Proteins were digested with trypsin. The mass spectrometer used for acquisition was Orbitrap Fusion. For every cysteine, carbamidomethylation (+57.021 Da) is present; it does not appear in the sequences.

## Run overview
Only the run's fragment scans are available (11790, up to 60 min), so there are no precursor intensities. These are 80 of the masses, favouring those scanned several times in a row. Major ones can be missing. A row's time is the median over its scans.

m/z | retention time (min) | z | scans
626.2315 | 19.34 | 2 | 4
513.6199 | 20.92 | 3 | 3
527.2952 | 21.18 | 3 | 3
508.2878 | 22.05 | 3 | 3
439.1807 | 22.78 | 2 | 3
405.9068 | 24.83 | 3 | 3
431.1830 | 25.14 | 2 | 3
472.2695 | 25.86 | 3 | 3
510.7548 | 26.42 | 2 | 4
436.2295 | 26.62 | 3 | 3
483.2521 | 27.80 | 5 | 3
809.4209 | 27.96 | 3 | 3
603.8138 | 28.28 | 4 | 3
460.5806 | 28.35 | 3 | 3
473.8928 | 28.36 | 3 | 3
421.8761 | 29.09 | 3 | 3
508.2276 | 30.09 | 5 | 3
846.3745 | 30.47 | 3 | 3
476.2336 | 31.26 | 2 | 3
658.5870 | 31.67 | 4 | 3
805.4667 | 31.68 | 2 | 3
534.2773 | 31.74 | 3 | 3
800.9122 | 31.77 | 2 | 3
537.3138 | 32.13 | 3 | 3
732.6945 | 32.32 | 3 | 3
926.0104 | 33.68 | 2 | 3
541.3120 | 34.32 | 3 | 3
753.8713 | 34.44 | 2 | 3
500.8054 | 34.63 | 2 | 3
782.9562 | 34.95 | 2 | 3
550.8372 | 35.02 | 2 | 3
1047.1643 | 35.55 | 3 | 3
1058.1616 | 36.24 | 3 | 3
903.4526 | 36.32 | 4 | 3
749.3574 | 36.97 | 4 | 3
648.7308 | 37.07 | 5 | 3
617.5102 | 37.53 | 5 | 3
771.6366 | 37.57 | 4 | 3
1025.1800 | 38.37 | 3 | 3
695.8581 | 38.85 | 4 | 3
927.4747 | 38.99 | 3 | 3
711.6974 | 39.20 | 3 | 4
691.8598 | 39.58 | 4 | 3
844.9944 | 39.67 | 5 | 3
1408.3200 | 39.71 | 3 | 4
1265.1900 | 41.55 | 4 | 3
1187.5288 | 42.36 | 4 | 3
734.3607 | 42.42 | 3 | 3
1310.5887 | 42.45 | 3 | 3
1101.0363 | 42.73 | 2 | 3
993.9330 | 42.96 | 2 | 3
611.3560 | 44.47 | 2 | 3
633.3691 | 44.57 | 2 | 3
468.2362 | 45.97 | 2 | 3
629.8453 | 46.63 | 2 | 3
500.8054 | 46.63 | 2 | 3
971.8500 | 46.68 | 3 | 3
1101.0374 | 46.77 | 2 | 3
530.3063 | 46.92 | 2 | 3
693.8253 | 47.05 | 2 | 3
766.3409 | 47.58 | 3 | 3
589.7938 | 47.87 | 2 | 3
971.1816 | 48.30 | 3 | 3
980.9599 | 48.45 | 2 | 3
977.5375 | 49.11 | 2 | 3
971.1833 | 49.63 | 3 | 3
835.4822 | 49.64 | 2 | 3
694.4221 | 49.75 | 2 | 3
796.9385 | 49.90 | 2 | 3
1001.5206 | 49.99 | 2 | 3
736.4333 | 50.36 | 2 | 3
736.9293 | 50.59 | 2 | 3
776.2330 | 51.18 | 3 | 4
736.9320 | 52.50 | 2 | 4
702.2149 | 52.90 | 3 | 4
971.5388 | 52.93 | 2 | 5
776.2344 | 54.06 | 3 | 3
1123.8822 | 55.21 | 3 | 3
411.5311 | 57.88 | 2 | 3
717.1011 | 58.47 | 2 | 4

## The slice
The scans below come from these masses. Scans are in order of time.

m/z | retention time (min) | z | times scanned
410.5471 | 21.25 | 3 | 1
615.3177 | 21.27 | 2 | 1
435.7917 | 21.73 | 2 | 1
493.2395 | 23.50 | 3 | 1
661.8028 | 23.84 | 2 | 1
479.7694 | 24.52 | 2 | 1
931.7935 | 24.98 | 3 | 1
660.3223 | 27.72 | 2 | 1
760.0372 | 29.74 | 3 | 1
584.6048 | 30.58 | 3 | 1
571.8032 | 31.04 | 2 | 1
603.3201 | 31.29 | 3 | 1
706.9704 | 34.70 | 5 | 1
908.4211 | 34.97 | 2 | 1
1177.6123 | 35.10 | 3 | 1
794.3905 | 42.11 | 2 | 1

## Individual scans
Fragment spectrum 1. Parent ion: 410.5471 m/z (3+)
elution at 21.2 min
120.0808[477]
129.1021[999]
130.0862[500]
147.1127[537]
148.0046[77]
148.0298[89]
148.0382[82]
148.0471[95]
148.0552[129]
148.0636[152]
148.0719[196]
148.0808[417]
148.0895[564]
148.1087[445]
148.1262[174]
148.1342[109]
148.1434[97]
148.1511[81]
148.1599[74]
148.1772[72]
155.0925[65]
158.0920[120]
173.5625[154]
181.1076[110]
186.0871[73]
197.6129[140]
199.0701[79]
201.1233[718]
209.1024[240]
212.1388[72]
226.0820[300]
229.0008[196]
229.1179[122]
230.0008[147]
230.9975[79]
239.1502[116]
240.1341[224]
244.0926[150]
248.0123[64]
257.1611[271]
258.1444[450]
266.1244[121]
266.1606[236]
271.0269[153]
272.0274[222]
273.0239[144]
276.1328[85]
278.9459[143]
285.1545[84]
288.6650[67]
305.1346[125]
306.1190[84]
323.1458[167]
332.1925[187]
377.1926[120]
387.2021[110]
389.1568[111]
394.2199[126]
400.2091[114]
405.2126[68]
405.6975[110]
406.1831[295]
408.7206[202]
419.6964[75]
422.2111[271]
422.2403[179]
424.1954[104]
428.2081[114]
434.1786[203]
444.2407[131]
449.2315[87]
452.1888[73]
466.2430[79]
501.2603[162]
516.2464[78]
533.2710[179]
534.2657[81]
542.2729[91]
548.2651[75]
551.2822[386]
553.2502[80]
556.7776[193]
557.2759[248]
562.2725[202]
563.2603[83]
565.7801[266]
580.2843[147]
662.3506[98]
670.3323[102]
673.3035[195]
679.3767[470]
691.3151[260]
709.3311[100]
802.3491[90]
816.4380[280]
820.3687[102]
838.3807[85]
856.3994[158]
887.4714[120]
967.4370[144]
Putative peptide: VENAHKEFQK
Posterior probability: 0.99
What each peak is:
- 147.1127: y(1)
- 422.2403: y(3)
- 551.2822: y(4)
- 679.3767: y(5)
- 816.4380: y(6)
- 408.7206: y(6)^2
- 887.4714: y(7)
- 444.2407: y(7)^2
- 501.2603: y(8)^2
- 565.7801: y(9)^2
- 229.1179: b(2)
- 276.1328: b(5)^2
- 129.1021: y(1)-18
- 130.0862: y(1)-17
- 257.1611: y(2)-18
- 258.1444: y(2)-17
- 405.2126: y(3)-17
- 533.2710: y(4)-18
- 662.3506: y(5)-17
- 400.2091: y(6)-17^2
- 556.7776: y(9)-18^2
- 557.2759: y(9)-17^2
- 201.1233: a(2)
- 323.1458: int(NAH)
- 452.1888: int(ENAH)
- 466.2430: int(AHKE)
- 542.2729: int(HKEF)
- 120.0808: immonium F

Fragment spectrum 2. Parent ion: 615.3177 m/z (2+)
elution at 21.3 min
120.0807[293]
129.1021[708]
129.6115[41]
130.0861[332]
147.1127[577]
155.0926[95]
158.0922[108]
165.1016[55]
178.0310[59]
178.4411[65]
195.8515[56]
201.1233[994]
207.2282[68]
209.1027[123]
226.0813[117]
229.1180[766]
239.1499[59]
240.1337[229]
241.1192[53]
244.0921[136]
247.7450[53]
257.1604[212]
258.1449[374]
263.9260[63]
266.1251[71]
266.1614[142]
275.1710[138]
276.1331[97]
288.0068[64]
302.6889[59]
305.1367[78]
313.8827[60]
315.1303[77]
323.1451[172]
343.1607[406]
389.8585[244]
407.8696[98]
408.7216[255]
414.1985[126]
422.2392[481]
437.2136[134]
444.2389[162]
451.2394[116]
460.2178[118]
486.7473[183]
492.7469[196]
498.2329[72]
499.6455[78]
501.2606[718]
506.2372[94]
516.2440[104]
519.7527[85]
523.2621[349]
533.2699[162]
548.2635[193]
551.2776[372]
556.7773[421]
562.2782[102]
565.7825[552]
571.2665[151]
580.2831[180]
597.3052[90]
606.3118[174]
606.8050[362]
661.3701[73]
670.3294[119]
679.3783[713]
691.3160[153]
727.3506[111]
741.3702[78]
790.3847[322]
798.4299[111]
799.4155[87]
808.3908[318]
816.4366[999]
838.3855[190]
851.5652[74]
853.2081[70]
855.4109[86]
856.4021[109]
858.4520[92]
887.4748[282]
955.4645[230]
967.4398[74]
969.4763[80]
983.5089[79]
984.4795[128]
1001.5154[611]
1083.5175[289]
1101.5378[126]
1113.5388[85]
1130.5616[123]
Same neutral mass as scan 1, at another charge and at about the same time. Recurring here: that scan's y(4), y(5), y(6), y(6)^2, y(7), y(7)^2, y(8)^2 and y(9)^2.
Putative peptide: VENAHKEFQK
Posterior probability: 0.99
What each peak is:
- 147.1127: y(1)
- 275.1710: y(2)
- 422.2392: y(3)
- 551.2776: y(4)
- 679.3783: y(5)
- 816.4366: y(6)
- 408.7216: y(6)^2
- 887.4748: y(7)
- 444.2389: y(7)^2
- 1001.5154: y(8)
- 501.2606: y(8)^2
- 1130.5616: y(9)
- 565.7825: y(9)^2
- 229.1180: b(2)
- 343.1607: b(3)
- 414.1985: b(4)
- 276.1331: b(5)^2
- 808.3908: b(7)
- 955.4645: b(8)
- 1083.5175: b(9)
- 129.1021: y(1)-18
- 130.0861: y(1)-17
- 257.1604: y(2)-18
- 258.1449: y(2)-17
- 533.2699: y(4)-18
- 661.3701: y(5)-18
- 798.4299: y(6)-18
- 799.4155: y(6)-17
- 983.5089: y(8)-18
- 984.4795: y(8)-17
- 492.7469: y(8)-17^2
- 1113.5388: y(9)-17
- 556.7773: y(9)-18^2
- 790.3847: b(7)-18
- 201.1233: a(2)
- 606.3118: precursor-18^2
- 606.8050: precursor-17^2
- 209.1027: int(AH)
- 226.0813: int(EN-18)
- 244.0921: int(EN)
- 266.1614: int(HK)
- 315.1303: int(ENA)
- 323.1451: int(NAH)
- 451.2394: int(NAHK)
- 120.0807: immonium F

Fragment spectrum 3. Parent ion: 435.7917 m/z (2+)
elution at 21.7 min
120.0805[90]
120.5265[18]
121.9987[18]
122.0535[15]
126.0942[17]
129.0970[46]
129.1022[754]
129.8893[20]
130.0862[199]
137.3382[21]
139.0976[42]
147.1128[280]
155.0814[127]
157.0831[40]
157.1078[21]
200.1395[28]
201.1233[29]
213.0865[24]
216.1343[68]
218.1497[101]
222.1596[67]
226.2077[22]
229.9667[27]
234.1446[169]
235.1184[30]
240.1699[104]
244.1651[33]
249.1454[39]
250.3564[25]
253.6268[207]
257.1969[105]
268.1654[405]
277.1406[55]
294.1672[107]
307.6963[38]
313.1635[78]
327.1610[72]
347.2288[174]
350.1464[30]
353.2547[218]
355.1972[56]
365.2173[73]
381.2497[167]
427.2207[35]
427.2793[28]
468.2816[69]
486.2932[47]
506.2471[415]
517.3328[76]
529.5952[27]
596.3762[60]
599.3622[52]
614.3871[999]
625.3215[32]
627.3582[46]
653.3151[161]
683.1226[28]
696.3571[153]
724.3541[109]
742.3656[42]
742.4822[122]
Putative peptide: KKPGILSK
Posterior probability: 0.99
What each peak is:
- 147.1128: y(1)
- 234.1446: y(2)
- 347.2288: y(3)
- 517.3328: y(5)
- 614.3871: y(6)
- 307.6963: y(6)^2
- 742.4822: y(7)
- 257.1969: b(2)
- 129.1022: y(1)-18
- 130.0862: y(1)-17
- 216.1343: y(2)-18
- 596.3762: y(6)-18
- 240.1699: b(2)-17
- 427.2793: precursor-17^2
- 268.1654: int(PGI)
- 381.2497: int(PGIL)
- 468.2816: int(PGILS)

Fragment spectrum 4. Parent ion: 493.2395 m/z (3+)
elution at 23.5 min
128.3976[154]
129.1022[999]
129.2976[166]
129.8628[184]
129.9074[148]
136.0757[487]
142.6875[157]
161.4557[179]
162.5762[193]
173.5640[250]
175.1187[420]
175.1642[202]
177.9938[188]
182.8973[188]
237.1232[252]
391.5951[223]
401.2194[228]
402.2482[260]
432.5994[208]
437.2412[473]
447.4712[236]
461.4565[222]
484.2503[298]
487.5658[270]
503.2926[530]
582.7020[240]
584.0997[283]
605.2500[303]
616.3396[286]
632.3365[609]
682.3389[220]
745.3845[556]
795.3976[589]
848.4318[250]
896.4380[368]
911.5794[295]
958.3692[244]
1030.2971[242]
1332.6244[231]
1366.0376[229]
Putative peptide: NDKSHTYETLNR
Posterior probability: 0.99
What each peak is:
- 175.1187: y(1)
- 402.2482: y(3)
- 503.2926: y(4)
- 632.3365: y(5)
- 795.3976: y(6)
- 896.4380: y(7)
- 682.3389: y(11)^2
- 487.5658: precursor-17^3
- 136.0757: immonium Y

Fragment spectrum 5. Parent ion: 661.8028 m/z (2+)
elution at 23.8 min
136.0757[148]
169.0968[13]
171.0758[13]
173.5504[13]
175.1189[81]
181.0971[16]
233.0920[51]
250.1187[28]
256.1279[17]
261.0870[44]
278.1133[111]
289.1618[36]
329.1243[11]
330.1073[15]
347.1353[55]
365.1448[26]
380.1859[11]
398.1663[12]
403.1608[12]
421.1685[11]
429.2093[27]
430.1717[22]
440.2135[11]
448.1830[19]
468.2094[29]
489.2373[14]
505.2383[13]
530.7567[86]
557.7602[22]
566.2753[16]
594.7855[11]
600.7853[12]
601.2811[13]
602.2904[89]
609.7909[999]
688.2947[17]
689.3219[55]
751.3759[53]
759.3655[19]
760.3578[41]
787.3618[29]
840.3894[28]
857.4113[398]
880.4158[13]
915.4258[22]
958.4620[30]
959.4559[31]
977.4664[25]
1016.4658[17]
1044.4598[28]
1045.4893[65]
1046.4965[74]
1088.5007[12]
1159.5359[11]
Putative peptide: YNSTPASPSENR
Posterior probability: 0.99
What each peak is:
- 175.1189: y(1)
- 289.1618: y(2)
- 505.2383: y(4)
- 602.2904: y(5)
- 689.3219: y(6)
- 760.3578: y(7)
- 857.4113: y(8)
- 429.2093: y(8)^2
- 958.4620: y(9)
- 1045.4893: y(10)
- 1159.5359: y(11)
- 278.1133: b(2)
- 365.1448: b(3)
- 840.3894: y(8)-17
- 261.0870: b(2)-17
- 347.1353: b(3)-18
- 448.1830: b(4)-18
- 250.1187: a(2)
- 169.0968: int(PA)
- 256.1279: int(PAS)
- 440.2135: int(PASPS)
- 136.0757: immonium Y
- 1046.4965: y(10)+i

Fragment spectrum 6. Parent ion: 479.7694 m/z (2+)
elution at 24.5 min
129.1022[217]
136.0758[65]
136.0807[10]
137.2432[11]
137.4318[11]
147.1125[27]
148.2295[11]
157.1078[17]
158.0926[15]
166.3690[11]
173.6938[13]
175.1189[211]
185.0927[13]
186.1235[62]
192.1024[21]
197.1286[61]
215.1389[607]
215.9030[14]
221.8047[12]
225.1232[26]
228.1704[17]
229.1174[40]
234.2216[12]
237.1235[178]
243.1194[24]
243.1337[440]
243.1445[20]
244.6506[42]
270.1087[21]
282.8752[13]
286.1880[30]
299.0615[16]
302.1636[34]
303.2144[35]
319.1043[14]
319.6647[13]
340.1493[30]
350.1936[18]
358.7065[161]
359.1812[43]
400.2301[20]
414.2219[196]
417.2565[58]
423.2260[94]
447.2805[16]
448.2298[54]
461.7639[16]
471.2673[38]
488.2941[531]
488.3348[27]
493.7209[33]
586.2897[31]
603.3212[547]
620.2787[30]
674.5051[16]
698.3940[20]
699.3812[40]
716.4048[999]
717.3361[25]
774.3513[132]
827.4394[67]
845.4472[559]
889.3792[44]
Putative peptide: IELDANKR
Posterior probability: 0.99
What each peak is:
- 175.1189: y(1)
- 303.2144: y(2)
- 417.2565: y(3)
- 488.2941: y(4)
- 244.6506: y(4)^2
- 603.3212: y(5)
- 302.1636: y(5)^2
- 716.4048: y(6)
- 358.7065: y(6)^2
- 845.4472: y(7)
- 423.2260: y(7)^2
- 243.1337: b(2)
- 157.1078: y(1)-18
- 158.0926: y(1)-17
- 286.1880: y(2)-17
- 400.2301: y(3)-17
- 471.2673: y(4)-17
- 586.2897: y(5)-17
- 698.3940: y(6)-18
- 699.3812: y(6)-17
- 350.1936: y(6)-17^2
- 827.4394: y(7)-18
- 414.2219: y(7)-18^2
- 225.1232: b(2)-18
- 215.1389: a(2)
- 229.1174: int(LD)
- 243.1445: int(NK)

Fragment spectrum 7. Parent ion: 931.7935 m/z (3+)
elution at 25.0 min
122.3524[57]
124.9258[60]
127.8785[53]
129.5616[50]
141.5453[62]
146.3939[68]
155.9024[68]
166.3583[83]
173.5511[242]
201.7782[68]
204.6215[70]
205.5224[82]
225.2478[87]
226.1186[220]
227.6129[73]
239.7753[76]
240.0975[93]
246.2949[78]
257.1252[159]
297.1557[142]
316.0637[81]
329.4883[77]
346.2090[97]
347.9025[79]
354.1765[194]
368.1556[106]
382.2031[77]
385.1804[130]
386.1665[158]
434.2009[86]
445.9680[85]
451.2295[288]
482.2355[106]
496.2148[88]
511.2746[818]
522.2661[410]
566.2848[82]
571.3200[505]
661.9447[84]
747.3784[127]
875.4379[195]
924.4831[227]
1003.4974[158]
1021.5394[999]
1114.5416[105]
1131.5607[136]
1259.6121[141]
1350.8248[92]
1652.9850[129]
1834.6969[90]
Putative peptide: APQPQPQQQQQQEQQPPQQPQQAK
Posterior probability: 0.90
What each peak is:
- 346.2090: y(3)
- 571.3200: y(5)
- 924.4831: y(8)
- 1021.5394: y(9)
- 511.2746: y(9)^2
- 297.1557: b(3)
- 522.2661: b(5)
- 747.3784: b(7)
- 875.4379: b(8)
- 1003.4974: b(9)
- 1131.5607: b(10)
- 1259.6121: b(11)
- 226.1186: int(PQ)
- 257.1252: int(QQ)
- 354.1765: int(QPQ)
- 368.1556: int(QQE-18)
- 385.1804: int(QQQ)
- 386.1665: int(QQE)
- 451.2295: int(PQPQ)
- 482.2355: int(QPQQ)

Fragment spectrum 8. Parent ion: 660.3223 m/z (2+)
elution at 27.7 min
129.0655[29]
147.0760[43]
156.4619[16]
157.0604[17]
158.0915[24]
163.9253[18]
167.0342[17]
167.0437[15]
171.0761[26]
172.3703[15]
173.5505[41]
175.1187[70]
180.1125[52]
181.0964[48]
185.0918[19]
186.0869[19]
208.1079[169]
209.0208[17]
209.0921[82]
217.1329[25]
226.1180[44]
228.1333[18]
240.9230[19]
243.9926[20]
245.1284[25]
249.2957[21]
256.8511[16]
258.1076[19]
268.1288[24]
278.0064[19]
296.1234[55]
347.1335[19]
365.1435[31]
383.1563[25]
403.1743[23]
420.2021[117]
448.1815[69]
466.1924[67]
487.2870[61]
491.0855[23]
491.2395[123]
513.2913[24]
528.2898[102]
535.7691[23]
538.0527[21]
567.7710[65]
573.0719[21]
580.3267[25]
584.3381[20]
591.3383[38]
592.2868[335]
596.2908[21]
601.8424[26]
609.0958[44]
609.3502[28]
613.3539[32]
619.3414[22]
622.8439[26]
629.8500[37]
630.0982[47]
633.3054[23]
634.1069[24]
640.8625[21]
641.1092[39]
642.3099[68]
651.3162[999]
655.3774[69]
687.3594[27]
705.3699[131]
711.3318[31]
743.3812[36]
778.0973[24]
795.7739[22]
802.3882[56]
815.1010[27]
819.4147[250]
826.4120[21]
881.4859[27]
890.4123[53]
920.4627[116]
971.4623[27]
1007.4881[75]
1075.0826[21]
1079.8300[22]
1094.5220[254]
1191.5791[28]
Putative peptide: QPSSTNLTAGGMR
Posterior probability: 0.99
What each peak is:
- 175.1187: y(1)
- 420.2021: y(4)
- 491.2395: y(5)
- 592.2868: y(6)
- 705.3699: y(7)
- 819.4147: y(8)
- 920.4627: y(9)
- 1007.4881: y(10)
- 1094.5220: y(11)
- 1191.5791: y(12)
- 596.2908: y(12)^2
- 226.1180: b(2)
- 158.0915: y(1)-17
- 403.1743: y(4)-17
- 687.3594: y(7)-18
- 802.3882: y(8)-17
- 208.1079: b(2)-18
- 209.0921: b(2)-17
- 296.1234: b(3)-17
- 383.1563: b(4)-17
- 711.3318: b(7)-17
- 651.3162: precursor-18^2
- 129.0655: int(AG)
- 185.0918: int(PS)
- 186.0869: int(AGG)
- 228.1333: int(NL)

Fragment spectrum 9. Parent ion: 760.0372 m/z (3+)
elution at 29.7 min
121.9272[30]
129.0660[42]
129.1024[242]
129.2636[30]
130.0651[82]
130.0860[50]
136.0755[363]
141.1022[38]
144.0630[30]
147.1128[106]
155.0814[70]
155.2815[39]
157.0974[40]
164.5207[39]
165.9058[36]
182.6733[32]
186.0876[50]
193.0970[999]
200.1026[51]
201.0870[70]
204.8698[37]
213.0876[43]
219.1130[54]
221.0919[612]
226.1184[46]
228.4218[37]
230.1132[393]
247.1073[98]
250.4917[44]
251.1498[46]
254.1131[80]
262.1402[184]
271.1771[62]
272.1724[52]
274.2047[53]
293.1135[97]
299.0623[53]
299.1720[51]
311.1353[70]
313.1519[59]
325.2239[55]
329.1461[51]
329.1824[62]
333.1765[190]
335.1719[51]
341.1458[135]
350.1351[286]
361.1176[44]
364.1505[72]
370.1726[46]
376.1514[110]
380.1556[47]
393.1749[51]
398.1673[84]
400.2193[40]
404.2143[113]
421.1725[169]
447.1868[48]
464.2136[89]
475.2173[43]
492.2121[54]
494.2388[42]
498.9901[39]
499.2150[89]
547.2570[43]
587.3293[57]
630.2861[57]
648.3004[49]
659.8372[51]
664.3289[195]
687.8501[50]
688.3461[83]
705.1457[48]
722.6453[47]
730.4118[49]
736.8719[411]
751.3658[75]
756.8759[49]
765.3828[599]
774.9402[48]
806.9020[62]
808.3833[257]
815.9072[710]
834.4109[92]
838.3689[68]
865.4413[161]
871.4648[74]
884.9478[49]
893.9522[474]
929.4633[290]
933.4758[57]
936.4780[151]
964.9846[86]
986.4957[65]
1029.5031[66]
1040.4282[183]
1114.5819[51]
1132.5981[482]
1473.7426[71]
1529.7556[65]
Putative peptide: GYEAAGVTGPGGEPVKGSPYAADK
Posterior probability: 0.99
What each peak is:
- 147.1128: y(1)
- 262.1402: y(2)
- 333.1765: y(3)
- 404.2143: y(4)
- 664.3289: y(6)
- 751.3658: y(7)
- 808.3833: y(8)
- 936.4780: y(9)
- 1132.5981: y(11)
- 659.8372: y(13)^2
- 688.3461: y(14)^2
- 736.8719: y(15)^2
- 1529.7556: y(16)
- 765.3828: y(16)^2
- 815.9072: y(17)^2
- 865.4413: y(18)^2
- 893.9522: y(19)^2
- 929.4633: y(20)^2
- 964.9846: y(21)^2
- 1029.5031: y(22)^2
- 221.0919: b(2)
- 350.1351: b(3)
- 421.1725: b(4)
- 492.2121: b(5)
- 648.3004: b(7)
- 129.1024: y(1)-18
- 130.0860: y(1)-17
- 1114.5819: y(11)-18
- 756.8759: y(16)-17^2
- 806.9020: y(17)-18^2
- 884.9478: y(19)-18^2
- 630.2861: b(7)-18
- 193.0970: a(2)
- 393.1749: a(4)
- 464.2136: a(5)
- 129.0660: int(AG)
- 155.0814: int(GP)
- 157.0974: int(GV)
- 200.1026: int(AAG)
- 201.0870: int(EA)
- 293.1135: int(YE)
- 299.1720: int(AAGV)
- 313.1519: int(TGPG)
- 325.2239: int(PVK)
- 329.1461: int(EAAG)
- 329.1824: int(AGVT)
- 341.1458: int(PGGE)
- 364.1505: int(YEA)
- 136.0755: immonium Y

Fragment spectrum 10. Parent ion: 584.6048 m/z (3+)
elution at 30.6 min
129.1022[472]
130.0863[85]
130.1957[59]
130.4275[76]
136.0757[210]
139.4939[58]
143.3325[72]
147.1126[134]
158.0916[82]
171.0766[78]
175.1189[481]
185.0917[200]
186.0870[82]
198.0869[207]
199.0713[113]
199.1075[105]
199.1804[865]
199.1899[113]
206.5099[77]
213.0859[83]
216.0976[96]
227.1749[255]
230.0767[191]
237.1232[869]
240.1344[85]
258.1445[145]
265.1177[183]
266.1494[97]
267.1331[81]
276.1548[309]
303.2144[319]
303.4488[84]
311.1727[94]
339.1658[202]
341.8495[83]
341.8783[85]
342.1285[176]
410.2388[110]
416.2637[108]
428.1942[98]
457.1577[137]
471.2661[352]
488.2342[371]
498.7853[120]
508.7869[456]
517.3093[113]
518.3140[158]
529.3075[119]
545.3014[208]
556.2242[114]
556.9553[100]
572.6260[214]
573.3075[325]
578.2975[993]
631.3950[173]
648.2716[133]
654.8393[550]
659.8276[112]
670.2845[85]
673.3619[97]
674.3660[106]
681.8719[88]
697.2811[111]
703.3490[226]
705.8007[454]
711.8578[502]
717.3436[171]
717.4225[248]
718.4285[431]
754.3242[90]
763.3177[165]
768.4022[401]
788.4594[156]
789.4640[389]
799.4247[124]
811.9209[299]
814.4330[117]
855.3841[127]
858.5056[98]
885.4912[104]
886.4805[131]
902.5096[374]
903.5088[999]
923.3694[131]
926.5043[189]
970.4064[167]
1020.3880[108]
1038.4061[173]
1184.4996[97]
Putative peptide: LLDPEDVDTHEPDEK
Posterior probability: 0.99
What each peak is:
- 147.1126: y(1)
- 276.1548: y(2)
- 488.2342: y(4)
- 855.3841: y(7)
- 428.1942: y(7)^2
- 970.4064: y(8)
- 1184.4996: y(10)
- 705.8007: y(12)^2
- 763.3177: y(13)^2
- 227.1749: b(2)
- 129.1022: y(1)-18
- 130.0863: y(1)-17
- 258.1445: y(2)-18
- 648.2716: y(11)-18^2
- 697.2811: y(12)-17^2
- 199.1804: a(2)

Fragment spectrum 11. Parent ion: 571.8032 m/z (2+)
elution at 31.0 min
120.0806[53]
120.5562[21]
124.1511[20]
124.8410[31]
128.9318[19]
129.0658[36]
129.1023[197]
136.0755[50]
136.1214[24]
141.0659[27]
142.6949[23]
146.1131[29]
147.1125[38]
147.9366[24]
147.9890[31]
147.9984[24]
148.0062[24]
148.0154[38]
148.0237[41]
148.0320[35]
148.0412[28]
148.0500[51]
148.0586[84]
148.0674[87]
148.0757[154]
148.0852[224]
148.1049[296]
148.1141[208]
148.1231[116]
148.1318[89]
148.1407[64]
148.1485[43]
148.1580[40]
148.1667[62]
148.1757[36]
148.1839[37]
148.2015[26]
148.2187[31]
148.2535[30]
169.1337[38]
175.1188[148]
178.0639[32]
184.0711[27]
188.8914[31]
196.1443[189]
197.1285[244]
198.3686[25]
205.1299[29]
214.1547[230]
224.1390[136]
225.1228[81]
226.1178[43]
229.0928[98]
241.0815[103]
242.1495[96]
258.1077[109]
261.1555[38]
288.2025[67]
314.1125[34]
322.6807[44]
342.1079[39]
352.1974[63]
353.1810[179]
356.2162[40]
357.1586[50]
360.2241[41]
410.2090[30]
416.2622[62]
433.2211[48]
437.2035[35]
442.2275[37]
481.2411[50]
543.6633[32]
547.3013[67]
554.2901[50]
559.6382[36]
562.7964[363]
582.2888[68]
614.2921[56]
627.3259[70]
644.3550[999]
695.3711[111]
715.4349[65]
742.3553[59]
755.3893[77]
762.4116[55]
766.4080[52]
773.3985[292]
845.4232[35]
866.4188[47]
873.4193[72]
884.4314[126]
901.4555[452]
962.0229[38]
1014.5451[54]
Putative peptide: QLQEPMQIR
Posterior probability: 0.99
What each peak is:
- 175.1188: y(1)
- 288.2025: y(2)
- 416.2622: y(3)
- 547.3013: y(4)
- 644.3550: y(5)
- 322.6807: y(5)^2
- 773.3985: y(6)
- 901.4555: y(7)
- 1014.5451: y(8)
- 242.1495: b(2)
- 627.3259: y(5)-17
- 755.3893: y(6)-18
- 884.4314: y(7)-17
- 442.2275: y(7)-18^2
- 224.1390: b(2)-18
- 225.1228: b(2)-17
- 352.1974: b(3)-18
- 353.1810: b(3)-17
- 481.2411: b(4)-18
- 214.1547: a(2)
- 562.7964: precursor-18^2
- 258.1077: int(QE)
- 357.1586: int(PMQ)

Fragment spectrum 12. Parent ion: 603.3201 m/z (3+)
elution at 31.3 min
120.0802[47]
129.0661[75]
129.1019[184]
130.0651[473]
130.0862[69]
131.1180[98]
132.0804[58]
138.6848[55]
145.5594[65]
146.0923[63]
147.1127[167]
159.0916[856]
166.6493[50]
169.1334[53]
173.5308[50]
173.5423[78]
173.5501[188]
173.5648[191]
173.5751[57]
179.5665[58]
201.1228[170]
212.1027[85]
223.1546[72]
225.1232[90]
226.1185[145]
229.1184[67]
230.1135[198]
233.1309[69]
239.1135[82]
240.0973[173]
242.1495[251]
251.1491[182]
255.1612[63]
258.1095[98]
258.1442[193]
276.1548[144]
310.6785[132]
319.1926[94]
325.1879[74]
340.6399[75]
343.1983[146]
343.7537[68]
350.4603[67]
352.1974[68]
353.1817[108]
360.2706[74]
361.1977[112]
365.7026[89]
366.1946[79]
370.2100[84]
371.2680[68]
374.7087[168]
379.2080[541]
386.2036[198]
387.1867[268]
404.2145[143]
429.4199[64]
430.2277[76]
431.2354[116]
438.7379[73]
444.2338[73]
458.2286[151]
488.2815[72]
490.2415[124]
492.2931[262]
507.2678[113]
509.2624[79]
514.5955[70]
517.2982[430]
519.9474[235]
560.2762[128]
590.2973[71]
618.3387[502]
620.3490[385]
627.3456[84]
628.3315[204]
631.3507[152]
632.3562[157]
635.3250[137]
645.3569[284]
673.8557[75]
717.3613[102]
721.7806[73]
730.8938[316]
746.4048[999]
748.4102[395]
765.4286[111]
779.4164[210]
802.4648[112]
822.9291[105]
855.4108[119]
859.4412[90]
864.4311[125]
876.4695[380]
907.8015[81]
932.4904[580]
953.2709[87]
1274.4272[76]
Putative peptide: LQHLQQQWTQLQEK
Posterior probability: 0.99
What each peak is:
- 147.1127: y(1)
- 276.1548: y(2)
- 404.2145: y(3)
- 517.2982: y(4)
- 645.3569: y(5)
- 746.4048: y(6)
- 932.4904: y(7)
- 242.1495: b(2)
- 379.2080: b(3)
- 492.2931: b(4)
- 620.3490: b(5)
- 310.6785: b(5)^2
- 748.4102: b(6)
- 374.7087: b(6)^2
- 876.4695: b(7)
- 438.7379: b(7)^2
- 129.1019: y(1)-18
- 130.0862: y(1)-17
- 258.1442: y(2)-18
- 386.2036: y(3)-18
- 387.1867: y(3)-17
- 627.3456: y(5)-18
- 628.3315: y(5)-17
- 458.2286: y(7)-17^2
- 225.1232: b(2)-17
- 361.1977: b(3)-18
- 365.7026: b(6)-18^2
- 366.1946: b(6)-17^2
- 859.4412: b(7)-17
- 430.2277: b(7)-17^2
- 212.1027: int(TQ-18)
- 223.1546: int(HL-28)
- 230.1135: int(TQ)
- 240.0973: int(QE-18)
- 251.1491: int(HL)
- 258.1095: int(QE)
- 325.1879: int(TQL-18)
- 343.1983: int(TQL)
- 370.2100: int(LQQ)
- 507.2678: int(QHLQ)
- 159.0916: immonium W

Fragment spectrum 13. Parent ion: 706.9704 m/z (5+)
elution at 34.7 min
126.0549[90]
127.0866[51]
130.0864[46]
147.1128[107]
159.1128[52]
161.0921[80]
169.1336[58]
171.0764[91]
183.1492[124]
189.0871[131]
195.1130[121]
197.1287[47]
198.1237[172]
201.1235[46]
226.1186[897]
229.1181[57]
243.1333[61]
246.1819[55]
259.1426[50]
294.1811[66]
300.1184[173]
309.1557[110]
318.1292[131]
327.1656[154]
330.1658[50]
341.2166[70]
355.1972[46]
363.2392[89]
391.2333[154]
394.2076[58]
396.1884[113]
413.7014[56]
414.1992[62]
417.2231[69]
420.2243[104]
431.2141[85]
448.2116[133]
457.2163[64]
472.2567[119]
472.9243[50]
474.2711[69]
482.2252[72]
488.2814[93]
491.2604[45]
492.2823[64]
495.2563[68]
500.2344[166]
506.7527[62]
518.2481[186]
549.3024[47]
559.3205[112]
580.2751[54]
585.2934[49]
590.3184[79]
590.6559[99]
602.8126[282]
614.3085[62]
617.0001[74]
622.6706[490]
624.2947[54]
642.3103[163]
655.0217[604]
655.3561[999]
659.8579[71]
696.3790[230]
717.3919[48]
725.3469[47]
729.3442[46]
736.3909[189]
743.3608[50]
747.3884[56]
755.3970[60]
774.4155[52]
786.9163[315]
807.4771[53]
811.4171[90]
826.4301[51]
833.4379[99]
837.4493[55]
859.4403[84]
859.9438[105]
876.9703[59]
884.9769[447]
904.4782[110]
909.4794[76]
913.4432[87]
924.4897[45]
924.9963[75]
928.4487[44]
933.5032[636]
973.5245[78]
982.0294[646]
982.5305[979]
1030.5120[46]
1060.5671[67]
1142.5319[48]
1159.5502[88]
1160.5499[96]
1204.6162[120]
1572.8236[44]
Putative peptide: TSELSPQTSVELAPQPPPVTGPIGSGVAHHANQVK
Posterior probability: 0.99
What each peak is:
- 147.1128: y(1)
- 246.1819: y(2)
- 488.2814: y(4)
- 559.3205: y(5)
- 696.3790: y(6)
- 833.4379: y(7)
- 417.2231: y(7)^2
- 904.4782: y(8)
- 1060.5671: y(10)
- 1204.6162: y(12)
- 602.8126: y(12)^2
- 472.2567: y(14)^3
- 736.3909: y(15)^2
- 491.2604: y(15)^3
- 1572.8236: y(16)
- 786.9163: y(16)^2
- 884.9769: y(18)^2
- 590.3184: y(18)^3
- 933.5032: y(19)^2
- 622.6706: y(19)^3
- 982.0294: y(20)^2
- 655.0217: y(20)^3
- 189.0871: b(2)
- 318.1292: b(3)
- 431.2141: b(4)
- 518.2481: b(5)
- 743.3608: b(7)
- 1030.5120: b(10)
- 1159.5502: b(11)
- 130.0864: y(1)-17
- 924.4897: y(19)-18^2
- 924.9963: y(19)-17^2
- 973.5245: y(20)-17^2
- 171.0764: b(2)-18
- 300.1184: b(3)-18
- 500.2344: b(5)-18
- 725.3469: b(7)-18
- 1142.5319: b(11)-17
- 161.0921: a(2)
- 169.1336: int(PV-28)
- 195.1130: int(PP)
- 197.1287: int(PV)
- 198.1237: int(PQ-28)
- 201.1235: int(LS)
- 226.1186: int(PQ)
- 229.1181: int(VE)
- 243.1333: int(EL)
- 294.1811: int(PPV)
- 309.1557: int(PQT-18)
- 327.1656: int(PQT)
- 330.1658: int(SEL)
- 355.1972: int(PVTG)
- 391.2333: int(PPPV)
- 394.2076: int(APQP)
- 414.1992: int(SPQT)
- 420.2243: int(PQPP)
- 492.2823: int(PPPVT)
- 549.3024: int(PPPVTG)
- 642.3103: int(PQTSVE)
- 590.6559: y(18)^3+i
- 655.3561: y(20)^3+i
- 982.5305: y(20)^2+i
- 1160.5499: b(11)+i

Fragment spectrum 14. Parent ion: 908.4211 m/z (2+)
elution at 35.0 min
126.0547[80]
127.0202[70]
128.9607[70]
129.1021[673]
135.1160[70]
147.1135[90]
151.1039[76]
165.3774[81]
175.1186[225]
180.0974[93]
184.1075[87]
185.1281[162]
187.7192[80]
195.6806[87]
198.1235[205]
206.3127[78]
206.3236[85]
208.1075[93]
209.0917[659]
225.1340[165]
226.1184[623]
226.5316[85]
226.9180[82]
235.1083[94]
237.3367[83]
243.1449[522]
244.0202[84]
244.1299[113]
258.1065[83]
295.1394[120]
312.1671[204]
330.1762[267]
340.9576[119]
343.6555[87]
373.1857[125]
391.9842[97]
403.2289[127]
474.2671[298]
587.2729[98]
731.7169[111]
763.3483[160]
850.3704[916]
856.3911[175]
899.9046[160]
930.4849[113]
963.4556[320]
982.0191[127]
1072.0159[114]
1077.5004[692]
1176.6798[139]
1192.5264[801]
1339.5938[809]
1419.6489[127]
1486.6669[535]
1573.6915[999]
Putative peptide: NKSFFDNISCEAVER
Posterior probability: 0.99
What each peak is:
- 175.1186: y(1)
- 403.2289: y(3)
- 474.2671: y(4)
- 850.3704: y(7)
- 963.4556: y(8)
- 1077.5004: y(9)
- 1192.5264: y(10)
- 1339.5938: y(11)
- 1486.6669: y(12)
- 1573.6915: y(13)
- 243.1449: b(2)
- 330.1762: b(3)
- 225.1340: b(2)-18
- 226.1184: b(2)-17
- 312.1671: b(3)-18
- 899.9046: precursor-17^2
- 235.1083: int(SF)

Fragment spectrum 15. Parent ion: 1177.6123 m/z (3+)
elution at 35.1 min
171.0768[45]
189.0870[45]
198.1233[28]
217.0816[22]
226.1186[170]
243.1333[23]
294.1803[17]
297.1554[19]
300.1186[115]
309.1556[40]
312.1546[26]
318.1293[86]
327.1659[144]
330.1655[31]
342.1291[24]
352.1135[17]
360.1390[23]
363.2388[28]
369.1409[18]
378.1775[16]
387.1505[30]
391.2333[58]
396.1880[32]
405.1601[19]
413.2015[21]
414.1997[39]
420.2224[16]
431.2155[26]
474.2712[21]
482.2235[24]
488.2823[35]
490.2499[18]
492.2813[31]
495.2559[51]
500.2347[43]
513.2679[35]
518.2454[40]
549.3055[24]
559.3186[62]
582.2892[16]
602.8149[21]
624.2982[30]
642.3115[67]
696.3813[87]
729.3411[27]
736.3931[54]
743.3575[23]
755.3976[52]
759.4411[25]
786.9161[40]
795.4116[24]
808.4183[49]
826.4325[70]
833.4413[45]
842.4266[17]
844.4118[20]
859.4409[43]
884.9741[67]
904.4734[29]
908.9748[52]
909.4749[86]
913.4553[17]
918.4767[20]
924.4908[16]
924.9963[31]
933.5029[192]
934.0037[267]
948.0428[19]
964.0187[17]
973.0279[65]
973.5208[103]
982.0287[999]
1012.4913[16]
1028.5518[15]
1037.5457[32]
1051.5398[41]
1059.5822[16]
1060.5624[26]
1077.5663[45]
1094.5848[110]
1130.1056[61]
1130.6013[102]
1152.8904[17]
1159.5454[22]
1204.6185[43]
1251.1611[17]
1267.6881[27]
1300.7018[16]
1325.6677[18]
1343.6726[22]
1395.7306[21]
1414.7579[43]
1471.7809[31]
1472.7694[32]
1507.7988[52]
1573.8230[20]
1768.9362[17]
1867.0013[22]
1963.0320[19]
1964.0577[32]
The same neutral mass as scan 13, in a different charge state and at about the same time. Shared peaks include that scan's y(10), y(12), y(12)^2, y(15)^2, y(16)^2, y(18)^2, y(19)^2 and y(20)^2.
Putative peptide: TSELSPQTSVELAPQPPPVTGPIGSGVAHHANQVK
Posterior probability: 0.99
What each peak is:
- 488.2823: y(4)
- 559.3186: y(5)
- 696.3813: y(6)
- 833.4413: y(7)
- 904.4734: y(8)
- 1060.5624: y(10)
- 1204.6185: y(12)
- 602.8149: y(12)^2
- 1414.7579: y(14)
- 1471.7809: y(15)
- 736.3931: y(15)^2
- 786.9161: y(16)^2
- 1768.9362: y(18)
- 884.9741: y(18)^2
- 933.5029: y(19)^2
- 1963.0320: y(20)
- 982.0287: y(20)^2
- 1094.5848: y(22)^2
- 1130.1056: y(23)^2
- 1251.1611: y(25)^2
- 1300.7018: y(26)^2
- 189.0870: b(2)
- 318.1293: b(3)
- 431.2155: b(4)
- 518.2454: b(5)
- 743.3575: b(7)
- 844.4118: b(8)
- 1159.5454: b(11)
- 1343.6726: b(13)
- 924.4908: y(19)-18^2
- 924.9963: y(19)-17^2
- 973.0279: y(20)-18^2
- 973.5208: y(20)-17^2
- 1037.5457: y(21)-17^2
- 171.0768: b(2)-18
- 300.1186: b(3)-18
- 413.2015: b(4)-18
- 500.2347: b(5)-18
- 1012.4913: b(10)-18
- 1325.6677: b(13)-18
- 490.2499: a(5)
- 198.1233: int(PQ-28)
- 217.0816: int(SE)
- 226.1186: int(PQ)
- 243.1333: int(EL)
- 294.1803: int(PPV)
- 297.1554: int(APQ)
- 309.1556: int(PQT-18)
- 312.1546: int(SEL-18)
- 327.1659: int(PQT)
- 330.1655: int(SEL)
- 391.2333: int(PPPV)
- 414.1997: int(SPQT)
- 420.2224: int(PQPP)
- 492.2813: int(PPPVT)
- 513.2679: int(PQTSV)
- 549.3055: int(PPPVTG)
- 642.3115: int(PQTSVE)
- 934.0037: y(19)^2+i
- 1130.6013: y(23)^2+i

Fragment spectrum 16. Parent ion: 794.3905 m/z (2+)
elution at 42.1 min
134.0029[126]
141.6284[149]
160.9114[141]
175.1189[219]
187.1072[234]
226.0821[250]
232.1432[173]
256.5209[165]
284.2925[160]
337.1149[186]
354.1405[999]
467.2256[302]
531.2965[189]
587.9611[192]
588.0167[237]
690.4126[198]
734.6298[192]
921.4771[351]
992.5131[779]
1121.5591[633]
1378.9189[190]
Putative peptide: (-17.03)-QNQIEAQYDNLLR
Posterior probability: 0.99
What each peak is:
- 175.1189: y(1)
- 921.4771: y(7)
- 992.5131: y(8)
- 1121.5591: y(9)
- 226.0821: b(2)
- 354.1405: b(3)
- 467.2256: b(4)
- 337.1149: b(3)-17

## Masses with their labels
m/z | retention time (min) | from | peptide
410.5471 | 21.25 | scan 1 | VENAHKEFQK
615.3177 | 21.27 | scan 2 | VENAHKEFQK
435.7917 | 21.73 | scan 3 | KKPGILSK
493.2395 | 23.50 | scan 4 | NDKSHTYETLNR
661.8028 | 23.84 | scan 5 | YNSTPASPSENR
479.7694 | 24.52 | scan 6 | IELDANKR
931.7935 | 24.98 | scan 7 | APQPQPQQQQQQEQQPPQQPQQAK
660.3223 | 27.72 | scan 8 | QPSSTNLTAGGMR
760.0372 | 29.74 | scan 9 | GYEAAGVTGPGGEPVKGSPYAADK
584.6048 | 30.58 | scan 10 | LLDPEDVDTHEPDEK
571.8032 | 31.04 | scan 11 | QLQEPMQIR
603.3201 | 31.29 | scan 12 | LQHLQQQWTQLQEK
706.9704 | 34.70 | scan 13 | TSELSPQTSVELAPQPPPVTGPIGSGVAHHANQVK
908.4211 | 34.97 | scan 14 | NKSFFDNISCEAVER
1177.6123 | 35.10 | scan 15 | TSELSPQTSVELAPQPPPVTGPIGSGVAHHANQVK
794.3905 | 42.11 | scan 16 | (-17.03)-QNQIEAQYDNLLR